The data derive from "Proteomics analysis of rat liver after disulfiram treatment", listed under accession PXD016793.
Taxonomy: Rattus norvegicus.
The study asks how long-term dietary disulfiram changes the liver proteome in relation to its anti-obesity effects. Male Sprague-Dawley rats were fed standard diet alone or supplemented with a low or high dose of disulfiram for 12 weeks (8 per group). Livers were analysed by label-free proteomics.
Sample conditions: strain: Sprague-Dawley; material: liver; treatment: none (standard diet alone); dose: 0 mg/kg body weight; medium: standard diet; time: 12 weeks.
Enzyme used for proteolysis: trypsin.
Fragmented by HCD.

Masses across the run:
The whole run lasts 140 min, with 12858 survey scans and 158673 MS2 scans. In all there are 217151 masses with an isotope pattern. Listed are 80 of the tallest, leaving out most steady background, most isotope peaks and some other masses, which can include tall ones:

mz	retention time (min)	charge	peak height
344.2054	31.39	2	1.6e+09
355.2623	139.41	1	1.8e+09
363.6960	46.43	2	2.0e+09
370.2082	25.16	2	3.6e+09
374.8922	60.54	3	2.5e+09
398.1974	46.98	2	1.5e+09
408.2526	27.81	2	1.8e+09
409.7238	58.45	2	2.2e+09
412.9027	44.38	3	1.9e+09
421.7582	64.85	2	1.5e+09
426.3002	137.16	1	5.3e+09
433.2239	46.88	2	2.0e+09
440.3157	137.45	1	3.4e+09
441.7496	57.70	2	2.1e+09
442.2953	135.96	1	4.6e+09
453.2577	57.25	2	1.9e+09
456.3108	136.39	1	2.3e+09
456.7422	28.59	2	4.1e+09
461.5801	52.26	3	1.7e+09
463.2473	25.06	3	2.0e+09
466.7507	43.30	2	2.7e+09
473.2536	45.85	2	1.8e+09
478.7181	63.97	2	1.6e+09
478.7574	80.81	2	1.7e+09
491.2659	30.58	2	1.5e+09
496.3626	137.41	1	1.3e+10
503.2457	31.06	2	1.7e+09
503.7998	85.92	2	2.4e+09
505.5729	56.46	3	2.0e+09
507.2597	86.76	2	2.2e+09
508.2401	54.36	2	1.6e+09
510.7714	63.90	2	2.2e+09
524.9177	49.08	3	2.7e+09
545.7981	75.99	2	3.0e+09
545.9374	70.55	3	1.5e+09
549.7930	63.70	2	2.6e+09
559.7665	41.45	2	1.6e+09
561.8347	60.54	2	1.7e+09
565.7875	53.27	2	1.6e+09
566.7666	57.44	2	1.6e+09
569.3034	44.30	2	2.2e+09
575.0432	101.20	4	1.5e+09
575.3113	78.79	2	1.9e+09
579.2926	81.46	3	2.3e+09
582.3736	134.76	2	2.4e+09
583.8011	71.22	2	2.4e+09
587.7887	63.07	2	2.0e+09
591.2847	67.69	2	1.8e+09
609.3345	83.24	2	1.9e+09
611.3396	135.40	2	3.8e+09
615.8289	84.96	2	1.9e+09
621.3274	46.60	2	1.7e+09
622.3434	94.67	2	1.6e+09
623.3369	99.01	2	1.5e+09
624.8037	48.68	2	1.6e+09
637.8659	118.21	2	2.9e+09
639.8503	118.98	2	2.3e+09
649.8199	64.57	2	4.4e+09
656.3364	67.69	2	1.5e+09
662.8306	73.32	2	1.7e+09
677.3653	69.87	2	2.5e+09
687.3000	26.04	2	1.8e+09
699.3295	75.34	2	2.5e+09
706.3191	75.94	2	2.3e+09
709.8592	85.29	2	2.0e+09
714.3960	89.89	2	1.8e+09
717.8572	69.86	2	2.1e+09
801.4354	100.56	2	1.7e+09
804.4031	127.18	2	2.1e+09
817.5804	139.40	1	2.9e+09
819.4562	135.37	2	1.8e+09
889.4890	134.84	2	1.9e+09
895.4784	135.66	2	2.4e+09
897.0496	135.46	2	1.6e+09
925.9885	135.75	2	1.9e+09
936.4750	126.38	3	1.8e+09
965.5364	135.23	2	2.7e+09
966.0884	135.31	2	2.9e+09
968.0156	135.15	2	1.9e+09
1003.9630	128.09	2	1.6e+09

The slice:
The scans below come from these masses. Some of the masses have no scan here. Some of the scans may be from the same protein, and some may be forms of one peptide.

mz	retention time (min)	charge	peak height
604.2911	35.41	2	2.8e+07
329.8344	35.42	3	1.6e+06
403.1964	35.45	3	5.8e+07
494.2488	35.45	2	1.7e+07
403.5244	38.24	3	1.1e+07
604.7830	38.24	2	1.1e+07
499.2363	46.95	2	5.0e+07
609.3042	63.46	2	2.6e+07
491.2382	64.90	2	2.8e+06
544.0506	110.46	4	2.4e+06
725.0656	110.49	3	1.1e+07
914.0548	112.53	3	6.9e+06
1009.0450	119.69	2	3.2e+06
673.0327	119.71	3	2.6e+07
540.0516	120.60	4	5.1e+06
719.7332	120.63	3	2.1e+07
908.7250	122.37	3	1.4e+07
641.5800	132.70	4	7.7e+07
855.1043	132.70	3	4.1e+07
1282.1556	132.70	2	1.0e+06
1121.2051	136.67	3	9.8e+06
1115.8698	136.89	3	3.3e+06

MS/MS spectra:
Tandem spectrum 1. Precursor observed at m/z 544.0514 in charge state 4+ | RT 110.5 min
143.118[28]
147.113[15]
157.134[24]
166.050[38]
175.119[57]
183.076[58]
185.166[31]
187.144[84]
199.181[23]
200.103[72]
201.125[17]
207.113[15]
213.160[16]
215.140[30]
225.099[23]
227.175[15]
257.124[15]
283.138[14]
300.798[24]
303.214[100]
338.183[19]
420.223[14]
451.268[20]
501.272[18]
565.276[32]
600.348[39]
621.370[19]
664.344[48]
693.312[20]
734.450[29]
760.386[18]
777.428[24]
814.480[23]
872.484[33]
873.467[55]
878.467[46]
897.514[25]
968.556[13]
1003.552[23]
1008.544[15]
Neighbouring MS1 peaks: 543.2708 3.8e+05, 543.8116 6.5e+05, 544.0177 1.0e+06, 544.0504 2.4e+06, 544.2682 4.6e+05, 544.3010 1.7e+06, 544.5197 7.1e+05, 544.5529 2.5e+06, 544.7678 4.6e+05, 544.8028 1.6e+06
Peaks accounted for: 175.119 y1 +R; 303.214 y2 +K; 565.276 y4 +M(+15.99)D; 283.138 y4 2+; 664.344 y5 +V; 777.428 y6 +L; 200.103 b2 +AQ; 257.124 b3 +G; 600.348 y5-CH4SO; 814.480 y7-CH4SO; 183.076 b2-NH3; 338.183 internal ISH; 451.268 internal LISH
Top hit: AQGLISHIIYAQTLVM(+15.99)DKR [0.90]
From: Glycine N-acyltransferase-like protein (Glyatl1, B1H250)

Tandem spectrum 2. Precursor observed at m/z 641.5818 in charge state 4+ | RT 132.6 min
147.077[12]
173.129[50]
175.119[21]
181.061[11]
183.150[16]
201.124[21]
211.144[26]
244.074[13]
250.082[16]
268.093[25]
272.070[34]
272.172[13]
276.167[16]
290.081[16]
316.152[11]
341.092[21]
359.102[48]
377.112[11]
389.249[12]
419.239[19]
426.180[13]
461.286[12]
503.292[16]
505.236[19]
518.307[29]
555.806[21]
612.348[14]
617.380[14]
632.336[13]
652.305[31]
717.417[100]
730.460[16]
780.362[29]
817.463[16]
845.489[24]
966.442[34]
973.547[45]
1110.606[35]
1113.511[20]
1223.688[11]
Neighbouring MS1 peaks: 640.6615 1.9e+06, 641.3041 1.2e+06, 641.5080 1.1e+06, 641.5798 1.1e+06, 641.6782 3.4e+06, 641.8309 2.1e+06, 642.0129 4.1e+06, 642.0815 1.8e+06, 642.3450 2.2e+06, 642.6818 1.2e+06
Peaks accounted for: 175.119 y1 +R; 505.236 y5; 652.305 y6 +F; 780.362 y7 +Q; 966.442 y8 +W; 1113.511 y9 +F; 201.124 b2 +LS; 173.129 a2; 316.152 internal SLD
Top hit: LSSLDVTHAALVDKFWQFGGSER [0.90]
From: Glycine N-acyltransferase-like protein (Glyatl1, B1H250)
Further peaks fit a co-eluting peptide: EC(+57.02)SIPLLHQDLVVFPR/3 at m/z 641.68, with 272.172 y2; 290.081 b2; 377.112 b3; 419.239 y3; 518.307 y4; 617.380 y5; 730.460 y6; 845.489 y7; 973.547 y8; 1110.606 y9; 1223.688 y10

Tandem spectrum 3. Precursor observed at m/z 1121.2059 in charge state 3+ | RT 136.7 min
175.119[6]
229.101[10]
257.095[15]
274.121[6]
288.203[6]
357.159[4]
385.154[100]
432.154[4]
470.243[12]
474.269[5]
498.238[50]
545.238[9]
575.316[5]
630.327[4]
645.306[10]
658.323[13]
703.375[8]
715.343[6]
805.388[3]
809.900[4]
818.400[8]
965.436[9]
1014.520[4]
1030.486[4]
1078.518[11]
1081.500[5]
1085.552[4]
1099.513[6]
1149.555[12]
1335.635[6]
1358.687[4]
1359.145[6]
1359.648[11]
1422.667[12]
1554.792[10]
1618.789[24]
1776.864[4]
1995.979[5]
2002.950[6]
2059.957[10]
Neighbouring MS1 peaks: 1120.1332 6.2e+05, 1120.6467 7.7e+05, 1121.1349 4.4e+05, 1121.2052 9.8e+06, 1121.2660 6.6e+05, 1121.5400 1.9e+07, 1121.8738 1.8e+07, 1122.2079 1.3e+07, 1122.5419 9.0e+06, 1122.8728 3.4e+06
Peaks accounted for: 175.119 y1 +R; 288.203 y2 +I; 474.269 y4 +GE; 575.316 y5 +T; 703.375 y6 +Q; 818.400 y7 +D; 965.436 y8 +M(+15.99); 1078.518 y9 +L; 1149.555 y10 +A; 1335.635 y11 +W; 1422.667 y12 +S; 1618.789 y14 +PV; 809.900 y14 2+; 1776.864 y16 +GT; 2002.950 y18 +PE; 2059.957 y19 +G; 1030.486 y19 2+; 1359.145 y25 2+; 257.095 b2 +C(+39.99)I; 385.154 b3 +Q; 498.238 b4 +I; 645.306 b5 +F; 1359.648 b12; 1014.520 y9-CH4SO; 1085.552 y10-CH4SO; 1554.792 y14-CH4SO; 1995.979 y19-CH4SO; 229.101 a2; 357.159 a3; 470.243 a4; 274.121 internal C(+57.02)L; 432.154 internal PSSC(+57.02); 545.238 internal PSSC(+57.02)L; 658.323 internal PSSC(+57.02)LL
Top hit: C(+39.99)IQIFPSSC(+57.02)LLGPEGTPVSWALM(+15.99)DQTGEIR [0.75]
From: Glycine N-acyltransferase-like protein (Glyatl1, B1H250), if the peptide is right

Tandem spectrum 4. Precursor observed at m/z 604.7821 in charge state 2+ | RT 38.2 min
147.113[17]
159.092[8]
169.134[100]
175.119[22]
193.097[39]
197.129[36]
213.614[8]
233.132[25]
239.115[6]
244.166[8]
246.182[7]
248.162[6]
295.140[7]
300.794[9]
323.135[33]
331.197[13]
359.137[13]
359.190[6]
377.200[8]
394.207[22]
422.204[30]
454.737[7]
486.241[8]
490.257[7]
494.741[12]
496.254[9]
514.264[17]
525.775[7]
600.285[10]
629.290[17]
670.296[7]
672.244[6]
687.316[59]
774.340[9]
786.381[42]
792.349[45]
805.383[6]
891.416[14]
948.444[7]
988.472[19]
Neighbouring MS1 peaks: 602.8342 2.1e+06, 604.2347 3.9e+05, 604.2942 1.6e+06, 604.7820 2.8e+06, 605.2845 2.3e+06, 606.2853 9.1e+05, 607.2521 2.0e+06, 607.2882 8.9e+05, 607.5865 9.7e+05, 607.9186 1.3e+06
Peaks accounted for: 147.113 y1 +K; 377.200 y3 +TE; 514.264 y4 +H; 629.290 y5 +N(+0.98); 792.349 y6 +Y; 891.416 y7 +V; 988.472 y8 +P; 494.741 y8 2+; 359.190 y3-H2O; 496.254 y4-H2O; 774.340 y6-H2O; 193.097 a2
Top hit: GYPVYN(+0.98)HTEK [0.99]
From: Glycine N-acyltransferase-like protein (Glyatl1, B1H250)

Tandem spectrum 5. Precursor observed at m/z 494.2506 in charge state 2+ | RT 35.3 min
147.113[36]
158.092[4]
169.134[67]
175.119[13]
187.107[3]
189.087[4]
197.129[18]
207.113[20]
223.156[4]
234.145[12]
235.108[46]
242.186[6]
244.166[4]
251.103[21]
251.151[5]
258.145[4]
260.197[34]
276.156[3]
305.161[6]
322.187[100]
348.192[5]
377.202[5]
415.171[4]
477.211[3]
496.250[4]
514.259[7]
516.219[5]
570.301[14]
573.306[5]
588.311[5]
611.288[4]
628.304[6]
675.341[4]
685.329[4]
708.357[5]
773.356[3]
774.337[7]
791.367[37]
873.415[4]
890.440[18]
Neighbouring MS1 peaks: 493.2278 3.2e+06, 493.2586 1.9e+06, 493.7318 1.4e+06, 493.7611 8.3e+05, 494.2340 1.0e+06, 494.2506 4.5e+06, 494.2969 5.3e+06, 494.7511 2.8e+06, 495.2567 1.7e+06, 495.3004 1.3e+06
Compared with scan 4, the neutral mass is about 221.06 Da lighter. The peaks in common include that scan's y1, y3 and y4.
Peaks accounted for: 147.113 y1 +K; 276.156 y2 +E; 377.202 y3 +T; 514.259 y4 +H; 628.304 y5 +N; 791.367 y6 +Y; 890.440 y7 +V; 197.129 b2 +PV; 611.288 b5 +YNH; 258.145 y2-H2O; 496.250 y4-H2O; 773.356 y6-H2O; 774.337 y6-NH3; 873.415 y7-NH3; 169.134 a2; 415.171 internal YNH; 516.219 internal YNHT
Top hit: PVYNHTEK [0.99]
From: Glycine N-acyltransferase-like protein (Glyatl1, B1H250)

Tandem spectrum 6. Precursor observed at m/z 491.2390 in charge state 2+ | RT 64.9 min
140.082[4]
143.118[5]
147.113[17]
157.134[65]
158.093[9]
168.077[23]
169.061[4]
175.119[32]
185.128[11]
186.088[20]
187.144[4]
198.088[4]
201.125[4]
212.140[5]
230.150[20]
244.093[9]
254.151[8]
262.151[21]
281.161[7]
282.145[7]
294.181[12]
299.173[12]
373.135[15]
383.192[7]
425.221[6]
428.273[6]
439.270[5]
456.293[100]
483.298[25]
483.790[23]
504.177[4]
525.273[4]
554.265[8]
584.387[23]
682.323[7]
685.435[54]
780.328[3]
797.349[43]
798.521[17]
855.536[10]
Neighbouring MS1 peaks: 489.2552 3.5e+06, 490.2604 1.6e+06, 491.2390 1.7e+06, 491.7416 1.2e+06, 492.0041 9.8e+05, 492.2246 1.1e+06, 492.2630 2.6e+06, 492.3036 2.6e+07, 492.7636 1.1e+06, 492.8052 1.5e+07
Peaks accounted for: 147.113 y1 +K; 294.181 y2 +F; 425.221 y3 +M; 554.265 y4 +E; 682.323 y5 +Q; 797.349 y6 +D; 185.128 b2 +AI; 780.328 y6-NH3; 282.145 b3-H2O; 157.134 a2; 373.135 internal DQE; 504.177 internal DQEM
Top hit: AIDQEMFK [0.99]
From: Glycine N-acyltransferase-like protein (Glyatl1, B1H250)

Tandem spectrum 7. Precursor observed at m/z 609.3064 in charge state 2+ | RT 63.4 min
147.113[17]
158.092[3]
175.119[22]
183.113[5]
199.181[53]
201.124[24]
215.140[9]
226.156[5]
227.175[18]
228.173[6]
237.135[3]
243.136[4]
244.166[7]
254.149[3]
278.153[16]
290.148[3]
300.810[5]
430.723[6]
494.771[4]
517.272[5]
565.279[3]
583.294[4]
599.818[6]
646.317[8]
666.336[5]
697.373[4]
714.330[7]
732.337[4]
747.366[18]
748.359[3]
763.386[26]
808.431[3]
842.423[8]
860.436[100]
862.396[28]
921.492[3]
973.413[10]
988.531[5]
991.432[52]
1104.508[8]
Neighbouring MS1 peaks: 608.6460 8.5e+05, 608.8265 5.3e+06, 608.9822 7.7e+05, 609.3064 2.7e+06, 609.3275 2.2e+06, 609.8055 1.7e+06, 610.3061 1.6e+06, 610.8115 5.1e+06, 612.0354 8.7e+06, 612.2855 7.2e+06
Peaks accounted for: 175.119 y1 +R; 290.148 y2 +D; 517.272 y4 +NL; 646.317 y5 +E; 747.366 y6 +T; 862.396 y7 +D; 991.432 y8 +E; 1104.508 y9 +L; 227.175 b2 +LL; 158.092 y1-NH3; 973.413 y8-H2O; 199.181 a2; 215.140 internal LE-CO; 243.136 internal LE
Top hit: LLEDTENLDR [0.99]
From: Glycine N-acyltransferase-like protein (Glyatl1, B1H250)

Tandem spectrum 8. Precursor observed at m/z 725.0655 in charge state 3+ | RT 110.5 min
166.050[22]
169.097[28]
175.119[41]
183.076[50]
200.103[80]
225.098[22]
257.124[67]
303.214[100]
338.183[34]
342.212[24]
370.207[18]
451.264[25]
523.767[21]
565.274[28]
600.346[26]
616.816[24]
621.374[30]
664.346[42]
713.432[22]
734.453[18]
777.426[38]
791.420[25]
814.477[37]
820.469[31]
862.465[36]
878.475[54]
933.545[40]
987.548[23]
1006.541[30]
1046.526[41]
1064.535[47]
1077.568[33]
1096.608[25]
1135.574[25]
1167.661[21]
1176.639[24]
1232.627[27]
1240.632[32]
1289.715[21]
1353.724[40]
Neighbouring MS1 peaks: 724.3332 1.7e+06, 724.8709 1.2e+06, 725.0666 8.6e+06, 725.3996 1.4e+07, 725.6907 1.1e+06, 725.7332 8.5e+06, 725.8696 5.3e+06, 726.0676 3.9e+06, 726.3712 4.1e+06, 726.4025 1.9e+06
The same neutral mass as scan 1, at another charge and at about the same time. Shared peaks include that scan's b2, b3, y1, y2, y4, y5 and y6.
Peaks accounted for: 175.119 y1 +R; 303.214 y2 +K; 565.274 y4 +M(+15.99)D; 664.346 y5 +V; 777.426 y6 +L; 878.475 y7 +T; 1006.541 y8 +Q; 1077.568 y9 +A; 1240.632 y10 +Y; 1353.724 y11 +I; 987.548 y17 2+; 200.103 b2 +AQ; 257.124 b3 +G; 370.207 b4 +L; 820.469 b8; 933.545 b9 +I; 1096.608 b10 +Y; 1167.661 b11 +A; 600.346 y5-CH4SO; 713.432 y6-CH4SO; 814.477 y7-CH4SO; 1176.639 y10-CH4SO; 1289.715 y11-CH4SO; 183.076 b2-NH3; 342.212 a4; 225.098 internal SH; 338.183 internal ISH; 451.264 internal LISH
Top hit: AQGLISHIIYAQTLVM(+15.99)DKR [0.99]
From: Glycine N-acyltransferase-like protein (Glyatl1, B1H250)

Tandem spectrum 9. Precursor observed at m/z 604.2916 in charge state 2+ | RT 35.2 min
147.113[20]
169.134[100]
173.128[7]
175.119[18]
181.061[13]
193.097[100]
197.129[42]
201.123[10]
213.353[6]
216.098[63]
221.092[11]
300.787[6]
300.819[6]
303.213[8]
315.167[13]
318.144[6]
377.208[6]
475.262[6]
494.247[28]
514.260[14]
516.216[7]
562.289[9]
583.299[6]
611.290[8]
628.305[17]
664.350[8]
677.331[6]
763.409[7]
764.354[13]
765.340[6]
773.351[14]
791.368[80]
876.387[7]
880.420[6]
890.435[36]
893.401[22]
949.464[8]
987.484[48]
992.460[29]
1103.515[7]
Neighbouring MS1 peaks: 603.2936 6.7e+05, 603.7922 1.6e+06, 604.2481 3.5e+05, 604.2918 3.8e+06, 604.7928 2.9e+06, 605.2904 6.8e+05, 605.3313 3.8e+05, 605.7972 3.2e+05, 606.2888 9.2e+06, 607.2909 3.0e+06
Against scan 4, the neutral mass is about 0.98 Da lighter. Recurring here: that scan's y1 and y4. Moved by the same mass, divided by the ion's charge: that scan's y5 to 628.305, y6 to 791.368, y7 to 890.435, y8 to 987.484, y8 2+ to 494.247.
Peaks accounted for: 147.113 y1 +K; 514.260 y4 +HTE; 628.305 y5 +N; 791.368 y6 +Y; 890.435 y7 +V; 987.484 y8 +P; 494.247 y8 2+; 221.092 b2 +GY; 318.144 b3 +P; 773.351 y6-H2O; 193.097 a2; 169.134 internal PV-CO; 197.129 internal PV; 516.216 internal YNHT; 611.290 internal PVYNH
Top hit: GYPVYNHTEK [0.99]
From: Glycine N-acyltransferase-like protein (Glyatl1, B1H250)

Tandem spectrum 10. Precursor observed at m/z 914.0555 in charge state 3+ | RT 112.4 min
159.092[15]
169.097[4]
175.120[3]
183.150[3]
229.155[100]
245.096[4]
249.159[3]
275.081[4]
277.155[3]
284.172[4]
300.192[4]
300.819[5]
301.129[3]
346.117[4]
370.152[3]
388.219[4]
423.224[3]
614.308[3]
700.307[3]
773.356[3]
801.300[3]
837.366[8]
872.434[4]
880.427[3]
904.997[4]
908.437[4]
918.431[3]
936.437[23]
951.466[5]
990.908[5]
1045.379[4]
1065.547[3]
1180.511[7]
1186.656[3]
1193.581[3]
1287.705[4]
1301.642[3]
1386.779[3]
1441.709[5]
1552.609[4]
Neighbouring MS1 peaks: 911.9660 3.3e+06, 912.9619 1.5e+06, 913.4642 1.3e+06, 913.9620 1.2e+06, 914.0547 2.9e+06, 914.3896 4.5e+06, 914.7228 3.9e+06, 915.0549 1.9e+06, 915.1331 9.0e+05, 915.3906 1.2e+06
Peaks accounted for: 229.155 y2 +PL; 300.192 y3 +A; 700.307 b6; 837.366 b7 +H; 936.437 b8 +V; 1180.511 b10 +PM(+15.99); 1552.609 b13 +PC(+57.02)D; 990.908 b16 2+ +WNQ; 872.434 b8-CH4SO; 918.431 b8-H2O; 908.437 a8; 169.097 internal AP; 245.096 internal PM(+15.99); 275.081 internal NC(+57.02); 301.129 internal WN; 346.117 internal NC(+57.02)A; 801.300 internal PC(+57.02)DWNQ; 159.092 Imm-W
Top hit: M(+15.99)SHTLNHVPM(+15.99)PC(+57.02)DWNQWNC(+57.02)APL [0.90]
From: Glycine N-acyltransferase-like protein (Glyatl1, B1H250)

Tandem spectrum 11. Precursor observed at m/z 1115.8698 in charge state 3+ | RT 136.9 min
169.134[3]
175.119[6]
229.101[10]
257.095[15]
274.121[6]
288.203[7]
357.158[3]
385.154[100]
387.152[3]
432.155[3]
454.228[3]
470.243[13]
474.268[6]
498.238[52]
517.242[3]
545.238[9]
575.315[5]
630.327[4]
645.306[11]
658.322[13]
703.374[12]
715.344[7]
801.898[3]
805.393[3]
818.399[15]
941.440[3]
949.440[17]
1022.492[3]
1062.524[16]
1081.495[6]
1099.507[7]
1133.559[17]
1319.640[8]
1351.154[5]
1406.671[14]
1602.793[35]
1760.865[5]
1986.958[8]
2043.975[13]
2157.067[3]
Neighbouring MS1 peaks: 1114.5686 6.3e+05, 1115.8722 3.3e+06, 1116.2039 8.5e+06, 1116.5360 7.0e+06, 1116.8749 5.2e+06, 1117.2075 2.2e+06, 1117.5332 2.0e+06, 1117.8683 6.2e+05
Peaks accounted for: 175.119 y1 +R; 288.203 y2 +I; 474.268 y4 +GE; 575.315 y5 +T; 703.374 y6 +Q; 818.399 y7 +D; 949.440 y8 +M; 1062.524 y9 +L; 1133.559 y10 +A; 1319.640 y11 +W; 1406.671 y12 +S; 1602.793 y14 +PV; 801.898 y14 2+; 1760.865 y16 +GT; 1986.958 y18 +PE; 2043.975 y19 +G; 1022.492 y19 2+; 2157.067 y20 +L; 1351.154 y25 2+; 257.095 b2 +C(+39.99)I; 385.154 b3 +Q; 498.238 b4 +I; 645.306 b5 +F; 229.101 a2; 357.158 a3; 470.243 a4; 274.121 internal C(+57.02)L; 432.155 internal PSSC(+57.02); 545.238 internal PSSC(+57.02)L; 658.322 internal PSSC(+57.02)LL
Top hit: C(+39.99)IQIFPSSC(+57.02)LLGPEGTPVSWALMDQTGEIR [0.75]
From: Glycine N-acyltransferase-like protein (Glyatl1, B1H250), if the peptide is right

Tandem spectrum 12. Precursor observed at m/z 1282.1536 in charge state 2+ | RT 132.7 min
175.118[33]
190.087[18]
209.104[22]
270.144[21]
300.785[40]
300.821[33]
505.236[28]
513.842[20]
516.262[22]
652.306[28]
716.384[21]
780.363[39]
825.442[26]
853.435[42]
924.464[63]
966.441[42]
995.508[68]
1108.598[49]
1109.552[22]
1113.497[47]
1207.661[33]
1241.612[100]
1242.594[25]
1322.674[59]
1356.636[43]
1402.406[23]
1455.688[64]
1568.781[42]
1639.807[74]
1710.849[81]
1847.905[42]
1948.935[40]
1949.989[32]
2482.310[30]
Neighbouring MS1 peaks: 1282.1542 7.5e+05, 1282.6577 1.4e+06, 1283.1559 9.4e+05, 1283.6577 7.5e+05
The same neutral mass as scan 2, in a different charge state and at about the same time. The peaks in common include scan 2's y1, y5, y6, y7, y8 and y9.
Peaks accounted for: 175.118 y1 +R; 505.236 y5; 652.306 y6 +F; 780.363 y7 +Q; 966.441 y8 +W; 1113.497 y9 +F; 1241.612 y10 +K; 1356.636 y11 +D; 1455.688 y12 +V; 1568.781 y13 +L; 1639.807 y14 +A; 1710.849 y15 +A; 1847.905 y16 +H; 1948.935 y17 +T; 516.262 b5; 716.384 b7 +VT; 853.435 b8 +H; 924.464 b9 +A; 995.508 b10 +A; 1108.598 b11 +L; 1207.661 b12 +V; 1322.674 b13 +D; 270.144 b3-H2O; 825.442 a8; 209.104 internal HA
Top hit: LSSLDVTHAALVDKFWQFGGSER [0.99]
From: Glycine N-acyltransferase-like protein (Glyatl1, B1H250)

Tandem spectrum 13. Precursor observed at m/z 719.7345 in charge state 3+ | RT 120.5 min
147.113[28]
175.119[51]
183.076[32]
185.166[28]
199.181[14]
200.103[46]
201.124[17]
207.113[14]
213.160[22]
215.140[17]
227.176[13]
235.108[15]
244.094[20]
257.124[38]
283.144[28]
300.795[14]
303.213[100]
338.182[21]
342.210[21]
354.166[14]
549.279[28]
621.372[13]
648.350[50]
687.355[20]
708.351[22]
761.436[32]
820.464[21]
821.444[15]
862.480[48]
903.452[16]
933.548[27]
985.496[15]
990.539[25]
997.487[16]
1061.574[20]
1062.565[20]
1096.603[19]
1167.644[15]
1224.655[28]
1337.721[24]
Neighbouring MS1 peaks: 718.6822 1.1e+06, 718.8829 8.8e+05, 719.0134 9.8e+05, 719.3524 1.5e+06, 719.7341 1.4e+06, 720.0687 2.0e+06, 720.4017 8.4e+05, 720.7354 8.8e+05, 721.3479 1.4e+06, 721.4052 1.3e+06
Compared with scan 8, this peptide measures about 15.99 Da lighter. The peaks in common include scan 8's b2, b3, b8, b9, b10, b11, y1 and y2. Shifted by that mass: that scan's y4 to 549.279, y5 to 648.350, y6 to 761.436, y7 to 862.480, y8 to 990.539.
Peaks accounted for: 175.119 y1 +R; 303.213 y2 +K; 549.279 y4 +MD; 648.350 y5 +V; 761.436 y6 +L; 862.480 y7 +T; 990.539 y8 +Q; 1061.574 y9 +A; 1224.655 y10 +Y; 1337.721 y11 +I; 200.103 b2 +AQ; 257.124 b3 +G; 820.464 b8; 933.548 b9 +I; 1096.603 b10 +Y; 1167.644 b11 +A; 183.076 b2-NH3; 185.166 internal LV-CO; 199.181 internal LI-CO; 201.124 internal IS; 207.113 internal YA-CO; 213.160 internal LV; 215.140 internal TL; 227.176 internal LI; 235.108 internal YA; 338.182 internal ISH
Top hit: AQGLISHIIYAQTLVMDKR [0.99]
From: Glycine N-acyltransferase-like protein (Glyatl1, B1H250)

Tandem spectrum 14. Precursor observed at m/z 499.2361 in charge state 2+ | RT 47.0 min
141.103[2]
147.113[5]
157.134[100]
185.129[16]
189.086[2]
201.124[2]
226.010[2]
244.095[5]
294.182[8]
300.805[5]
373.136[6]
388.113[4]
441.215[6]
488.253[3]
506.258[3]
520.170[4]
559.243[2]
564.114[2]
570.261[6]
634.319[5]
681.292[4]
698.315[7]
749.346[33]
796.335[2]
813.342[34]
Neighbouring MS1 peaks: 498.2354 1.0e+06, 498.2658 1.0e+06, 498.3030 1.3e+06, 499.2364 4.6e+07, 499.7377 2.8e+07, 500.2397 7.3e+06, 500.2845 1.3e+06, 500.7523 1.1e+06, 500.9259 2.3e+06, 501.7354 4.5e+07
Against scan 6, this peptide measures about 15.99 Da heavier. Shared peaks include that scan's b2, y1 and y2. Moved by the same mass: scan 6's y3 to 441.215, y4 to 570.261, y5 to 698.315, y6 to 813.342.
Peaks accounted for: 147.113 y1 +K; 294.182 y2 +F; 441.215 y3 +M(+15.99); 570.261 y4 +E; 698.315 y5 +Q; 813.342 y6 +D; 185.129 b2 +AI; 506.258 y4-CH4SO; 634.319 y5-CH4SO; 681.292 y5-NH3; 749.346 y6-CH4SO; 157.134 a2; 244.095 internal DQ; 373.136 internal DQE; 520.170 internal DQEM(+15.99)
Top hit: AIDQEM(+15.99)FK [0.99]
From: Glycine N-acyltransferase-like protein (Glyatl1, B1H250)

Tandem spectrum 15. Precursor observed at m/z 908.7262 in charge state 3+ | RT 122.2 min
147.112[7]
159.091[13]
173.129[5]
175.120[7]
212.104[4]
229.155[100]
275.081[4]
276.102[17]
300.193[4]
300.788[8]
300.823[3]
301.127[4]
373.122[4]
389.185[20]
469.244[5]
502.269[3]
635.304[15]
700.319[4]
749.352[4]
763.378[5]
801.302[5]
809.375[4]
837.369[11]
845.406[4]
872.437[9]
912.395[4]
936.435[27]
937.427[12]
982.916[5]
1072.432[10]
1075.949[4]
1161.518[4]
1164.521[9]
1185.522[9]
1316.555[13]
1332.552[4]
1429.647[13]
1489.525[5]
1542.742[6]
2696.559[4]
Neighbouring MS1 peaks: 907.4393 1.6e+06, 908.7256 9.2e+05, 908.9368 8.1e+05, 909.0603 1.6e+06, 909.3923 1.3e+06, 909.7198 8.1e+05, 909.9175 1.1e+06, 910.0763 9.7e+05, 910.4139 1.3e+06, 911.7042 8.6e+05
Against scan 10, the neutral mass is about 15.99 Da lighter. Shared peaks include scan 10's b6, b7, b8, y2 and y3. Shifted by that mass, divided by the ion's charge: that scan's b10 to 1164.521, b16 2+ to 982.916.
Peaks accounted for: 229.155 y2 +PL; 300.193 y3 +A; 700.319 b6; 837.369 b7 +H; 936.435 b8 +V; 1164.521 b10 +PM; 982.916 b16 2+; 1075.949 b17 2+ +W; 872.437 b8-CH4SO; 809.375 a7; 275.081 internal NC(+57.02); 801.302 internal PC(+57.02)DWNQ; 159.091 Imm-W
Top hit: M(+15.99)SHTLNHVPMPC(+57.02)DWNQWNC(+57.02)APL [0.90]
From: Glycine N-acyltransferase-like protein (Glyatl1, B1H250)
Further peaks fit a co-eluting peptide: M(+15.99)QLIMLC(+57.02)YNPDFEK/2 at m/z 909.42, with 147.112 y1; 276.102 b2; 389.185 b3; 502.269 b4; 635.304 y5; 749.352 y6; 1185.522 y9; 1429.647 y11; 1542.742 y12

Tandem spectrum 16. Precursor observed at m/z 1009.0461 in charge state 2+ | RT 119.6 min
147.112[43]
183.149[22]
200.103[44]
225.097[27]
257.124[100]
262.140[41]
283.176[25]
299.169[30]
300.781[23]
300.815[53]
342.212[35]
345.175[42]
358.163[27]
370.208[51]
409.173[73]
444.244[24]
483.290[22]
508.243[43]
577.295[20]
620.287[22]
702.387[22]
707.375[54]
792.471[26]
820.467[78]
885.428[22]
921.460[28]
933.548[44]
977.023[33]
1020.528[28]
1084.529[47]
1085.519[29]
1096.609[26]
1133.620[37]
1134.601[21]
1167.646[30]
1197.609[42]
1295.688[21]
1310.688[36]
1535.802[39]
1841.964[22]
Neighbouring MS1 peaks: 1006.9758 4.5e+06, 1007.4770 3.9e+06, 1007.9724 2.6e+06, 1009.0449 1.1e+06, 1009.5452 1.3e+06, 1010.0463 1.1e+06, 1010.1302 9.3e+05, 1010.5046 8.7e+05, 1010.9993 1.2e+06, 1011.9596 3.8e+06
Relative to scan 8, this peptide measures about 156.10 Da lighter. The peaks in common include that scan's b2, b3, b4, b8, b9, b10 and b11. Shifted by that mass: that scan's y2 to 147.112 (y1 here), y4 to 409.173 (y3 here), y5 to 508.243 (y4 here), y9 to 921.460 (y8 here), y10 to 1084.529 (y9 here).
Peaks accounted for: 147.112 y1 +K; 262.140 y2 +D; 409.173 y3 +M(+15.99); 508.243 y4 +V; 921.460 y8; 1084.529 y9 +Y; 1197.609 y10 +I; 1310.688 y11 +I; 200.103 b2 +AQ; 257.124 b3 +G; 370.208 b4 +L; 483.290 b5 +I; 707.375 b7 +SH; 820.467 b8 +I; 933.548 b9 +I; 1096.609 b10 +Y; 1167.646 b11 +A; 1295.688 b12 +Q; 345.175 y3-CH4SO; 444.244 y4-CH4SO; 1020.528 y9-CH4SO; 1133.620 y10-CH4SO; 342.212 a4; 792.471 a8; 225.097 internal SH; 299.169 internal QGL
Top hit: AQGLISHIIYAQTLVM(+15.99)DK [0.99]
From: Glycine N-acyltransferase-like protein (Glyatl1, B1H250)

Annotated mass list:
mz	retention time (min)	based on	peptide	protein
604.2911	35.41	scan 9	GYPVYNHTEK	Glyatl1
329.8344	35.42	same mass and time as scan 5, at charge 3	PVYNHTEK	Glyatl1
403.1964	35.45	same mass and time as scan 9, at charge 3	GYPVYNHTEK	Glyatl1
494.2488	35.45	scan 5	PVYNHTEK	Glyatl1
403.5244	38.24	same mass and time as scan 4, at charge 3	GYPVYN(+0.98)HTEK	Glyatl1
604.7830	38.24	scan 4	GYPVYN(+0.98)HTEK	Glyatl1
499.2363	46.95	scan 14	AIDQEM(+15.99)FK	Glyatl1
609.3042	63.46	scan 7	LLEDTENLDR	Glyatl1
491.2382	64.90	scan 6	AIDQEMFK	Glyatl1
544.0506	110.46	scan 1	AQGLISHIIYAQTLVM(+15.99)DKR	Glyatl1
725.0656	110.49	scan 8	AQGLISHIIYAQTLVM(+15.99)DKR	Glyatl1
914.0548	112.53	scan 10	M(+15.99)SHTLNHVPM(+15.99)PC(+57.02)DWNQWNC(+57.02)APL	Glyatl1
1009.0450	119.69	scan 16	AQGLISHIIYAQTLVM(+15.99)DK	Glyatl1
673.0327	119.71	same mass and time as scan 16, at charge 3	AQGLISHIIYAQTLVM(+15.99)DK	Glyatl1
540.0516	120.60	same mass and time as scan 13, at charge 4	AQGLISHIIYAQTLVMDKR	Glyatl1
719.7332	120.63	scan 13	AQGLISHIIYAQTLVMDKR	Glyatl1
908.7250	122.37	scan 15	M(+15.99)SHTLNHVPMPC(+57.02)DWNQWNC(+57.02)APL	Glyatl1
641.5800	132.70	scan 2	LSSLDVTHAALVDKFWQFGGSER	Glyatl1
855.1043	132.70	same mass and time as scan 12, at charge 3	LSSLDVTHAALVDKFWQFGGSER	Glyatl1
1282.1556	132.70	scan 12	LSSLDVTHAALVDKFWQFGGSER	Glyatl1
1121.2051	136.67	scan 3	C(+39.99)IQIFPSSC(+57.02)LLGPEGTPVSWALM(+15.99)DQTGEIR (uncertain)	Glyatl1, if the peptide is right
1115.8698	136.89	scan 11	C(+39.99)IQIFPSSC(+57.02)LLGPEGTPVSWALMDQTGEIR (uncertain)	Glyatl1, if the peptide is right

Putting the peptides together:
- Scans 1, 2, 4, 5, 6, 7, 8, 9, 10, 12, 13, 14, 15 and 16: 8 peptides of Glycine N-acyltransferase-like protein (Glyatl1, B1H250). These scans cover residues 146-155, 162-192, 239-267 and 275-296 of its 296 residues. Scans 3 and 11 may belong here too.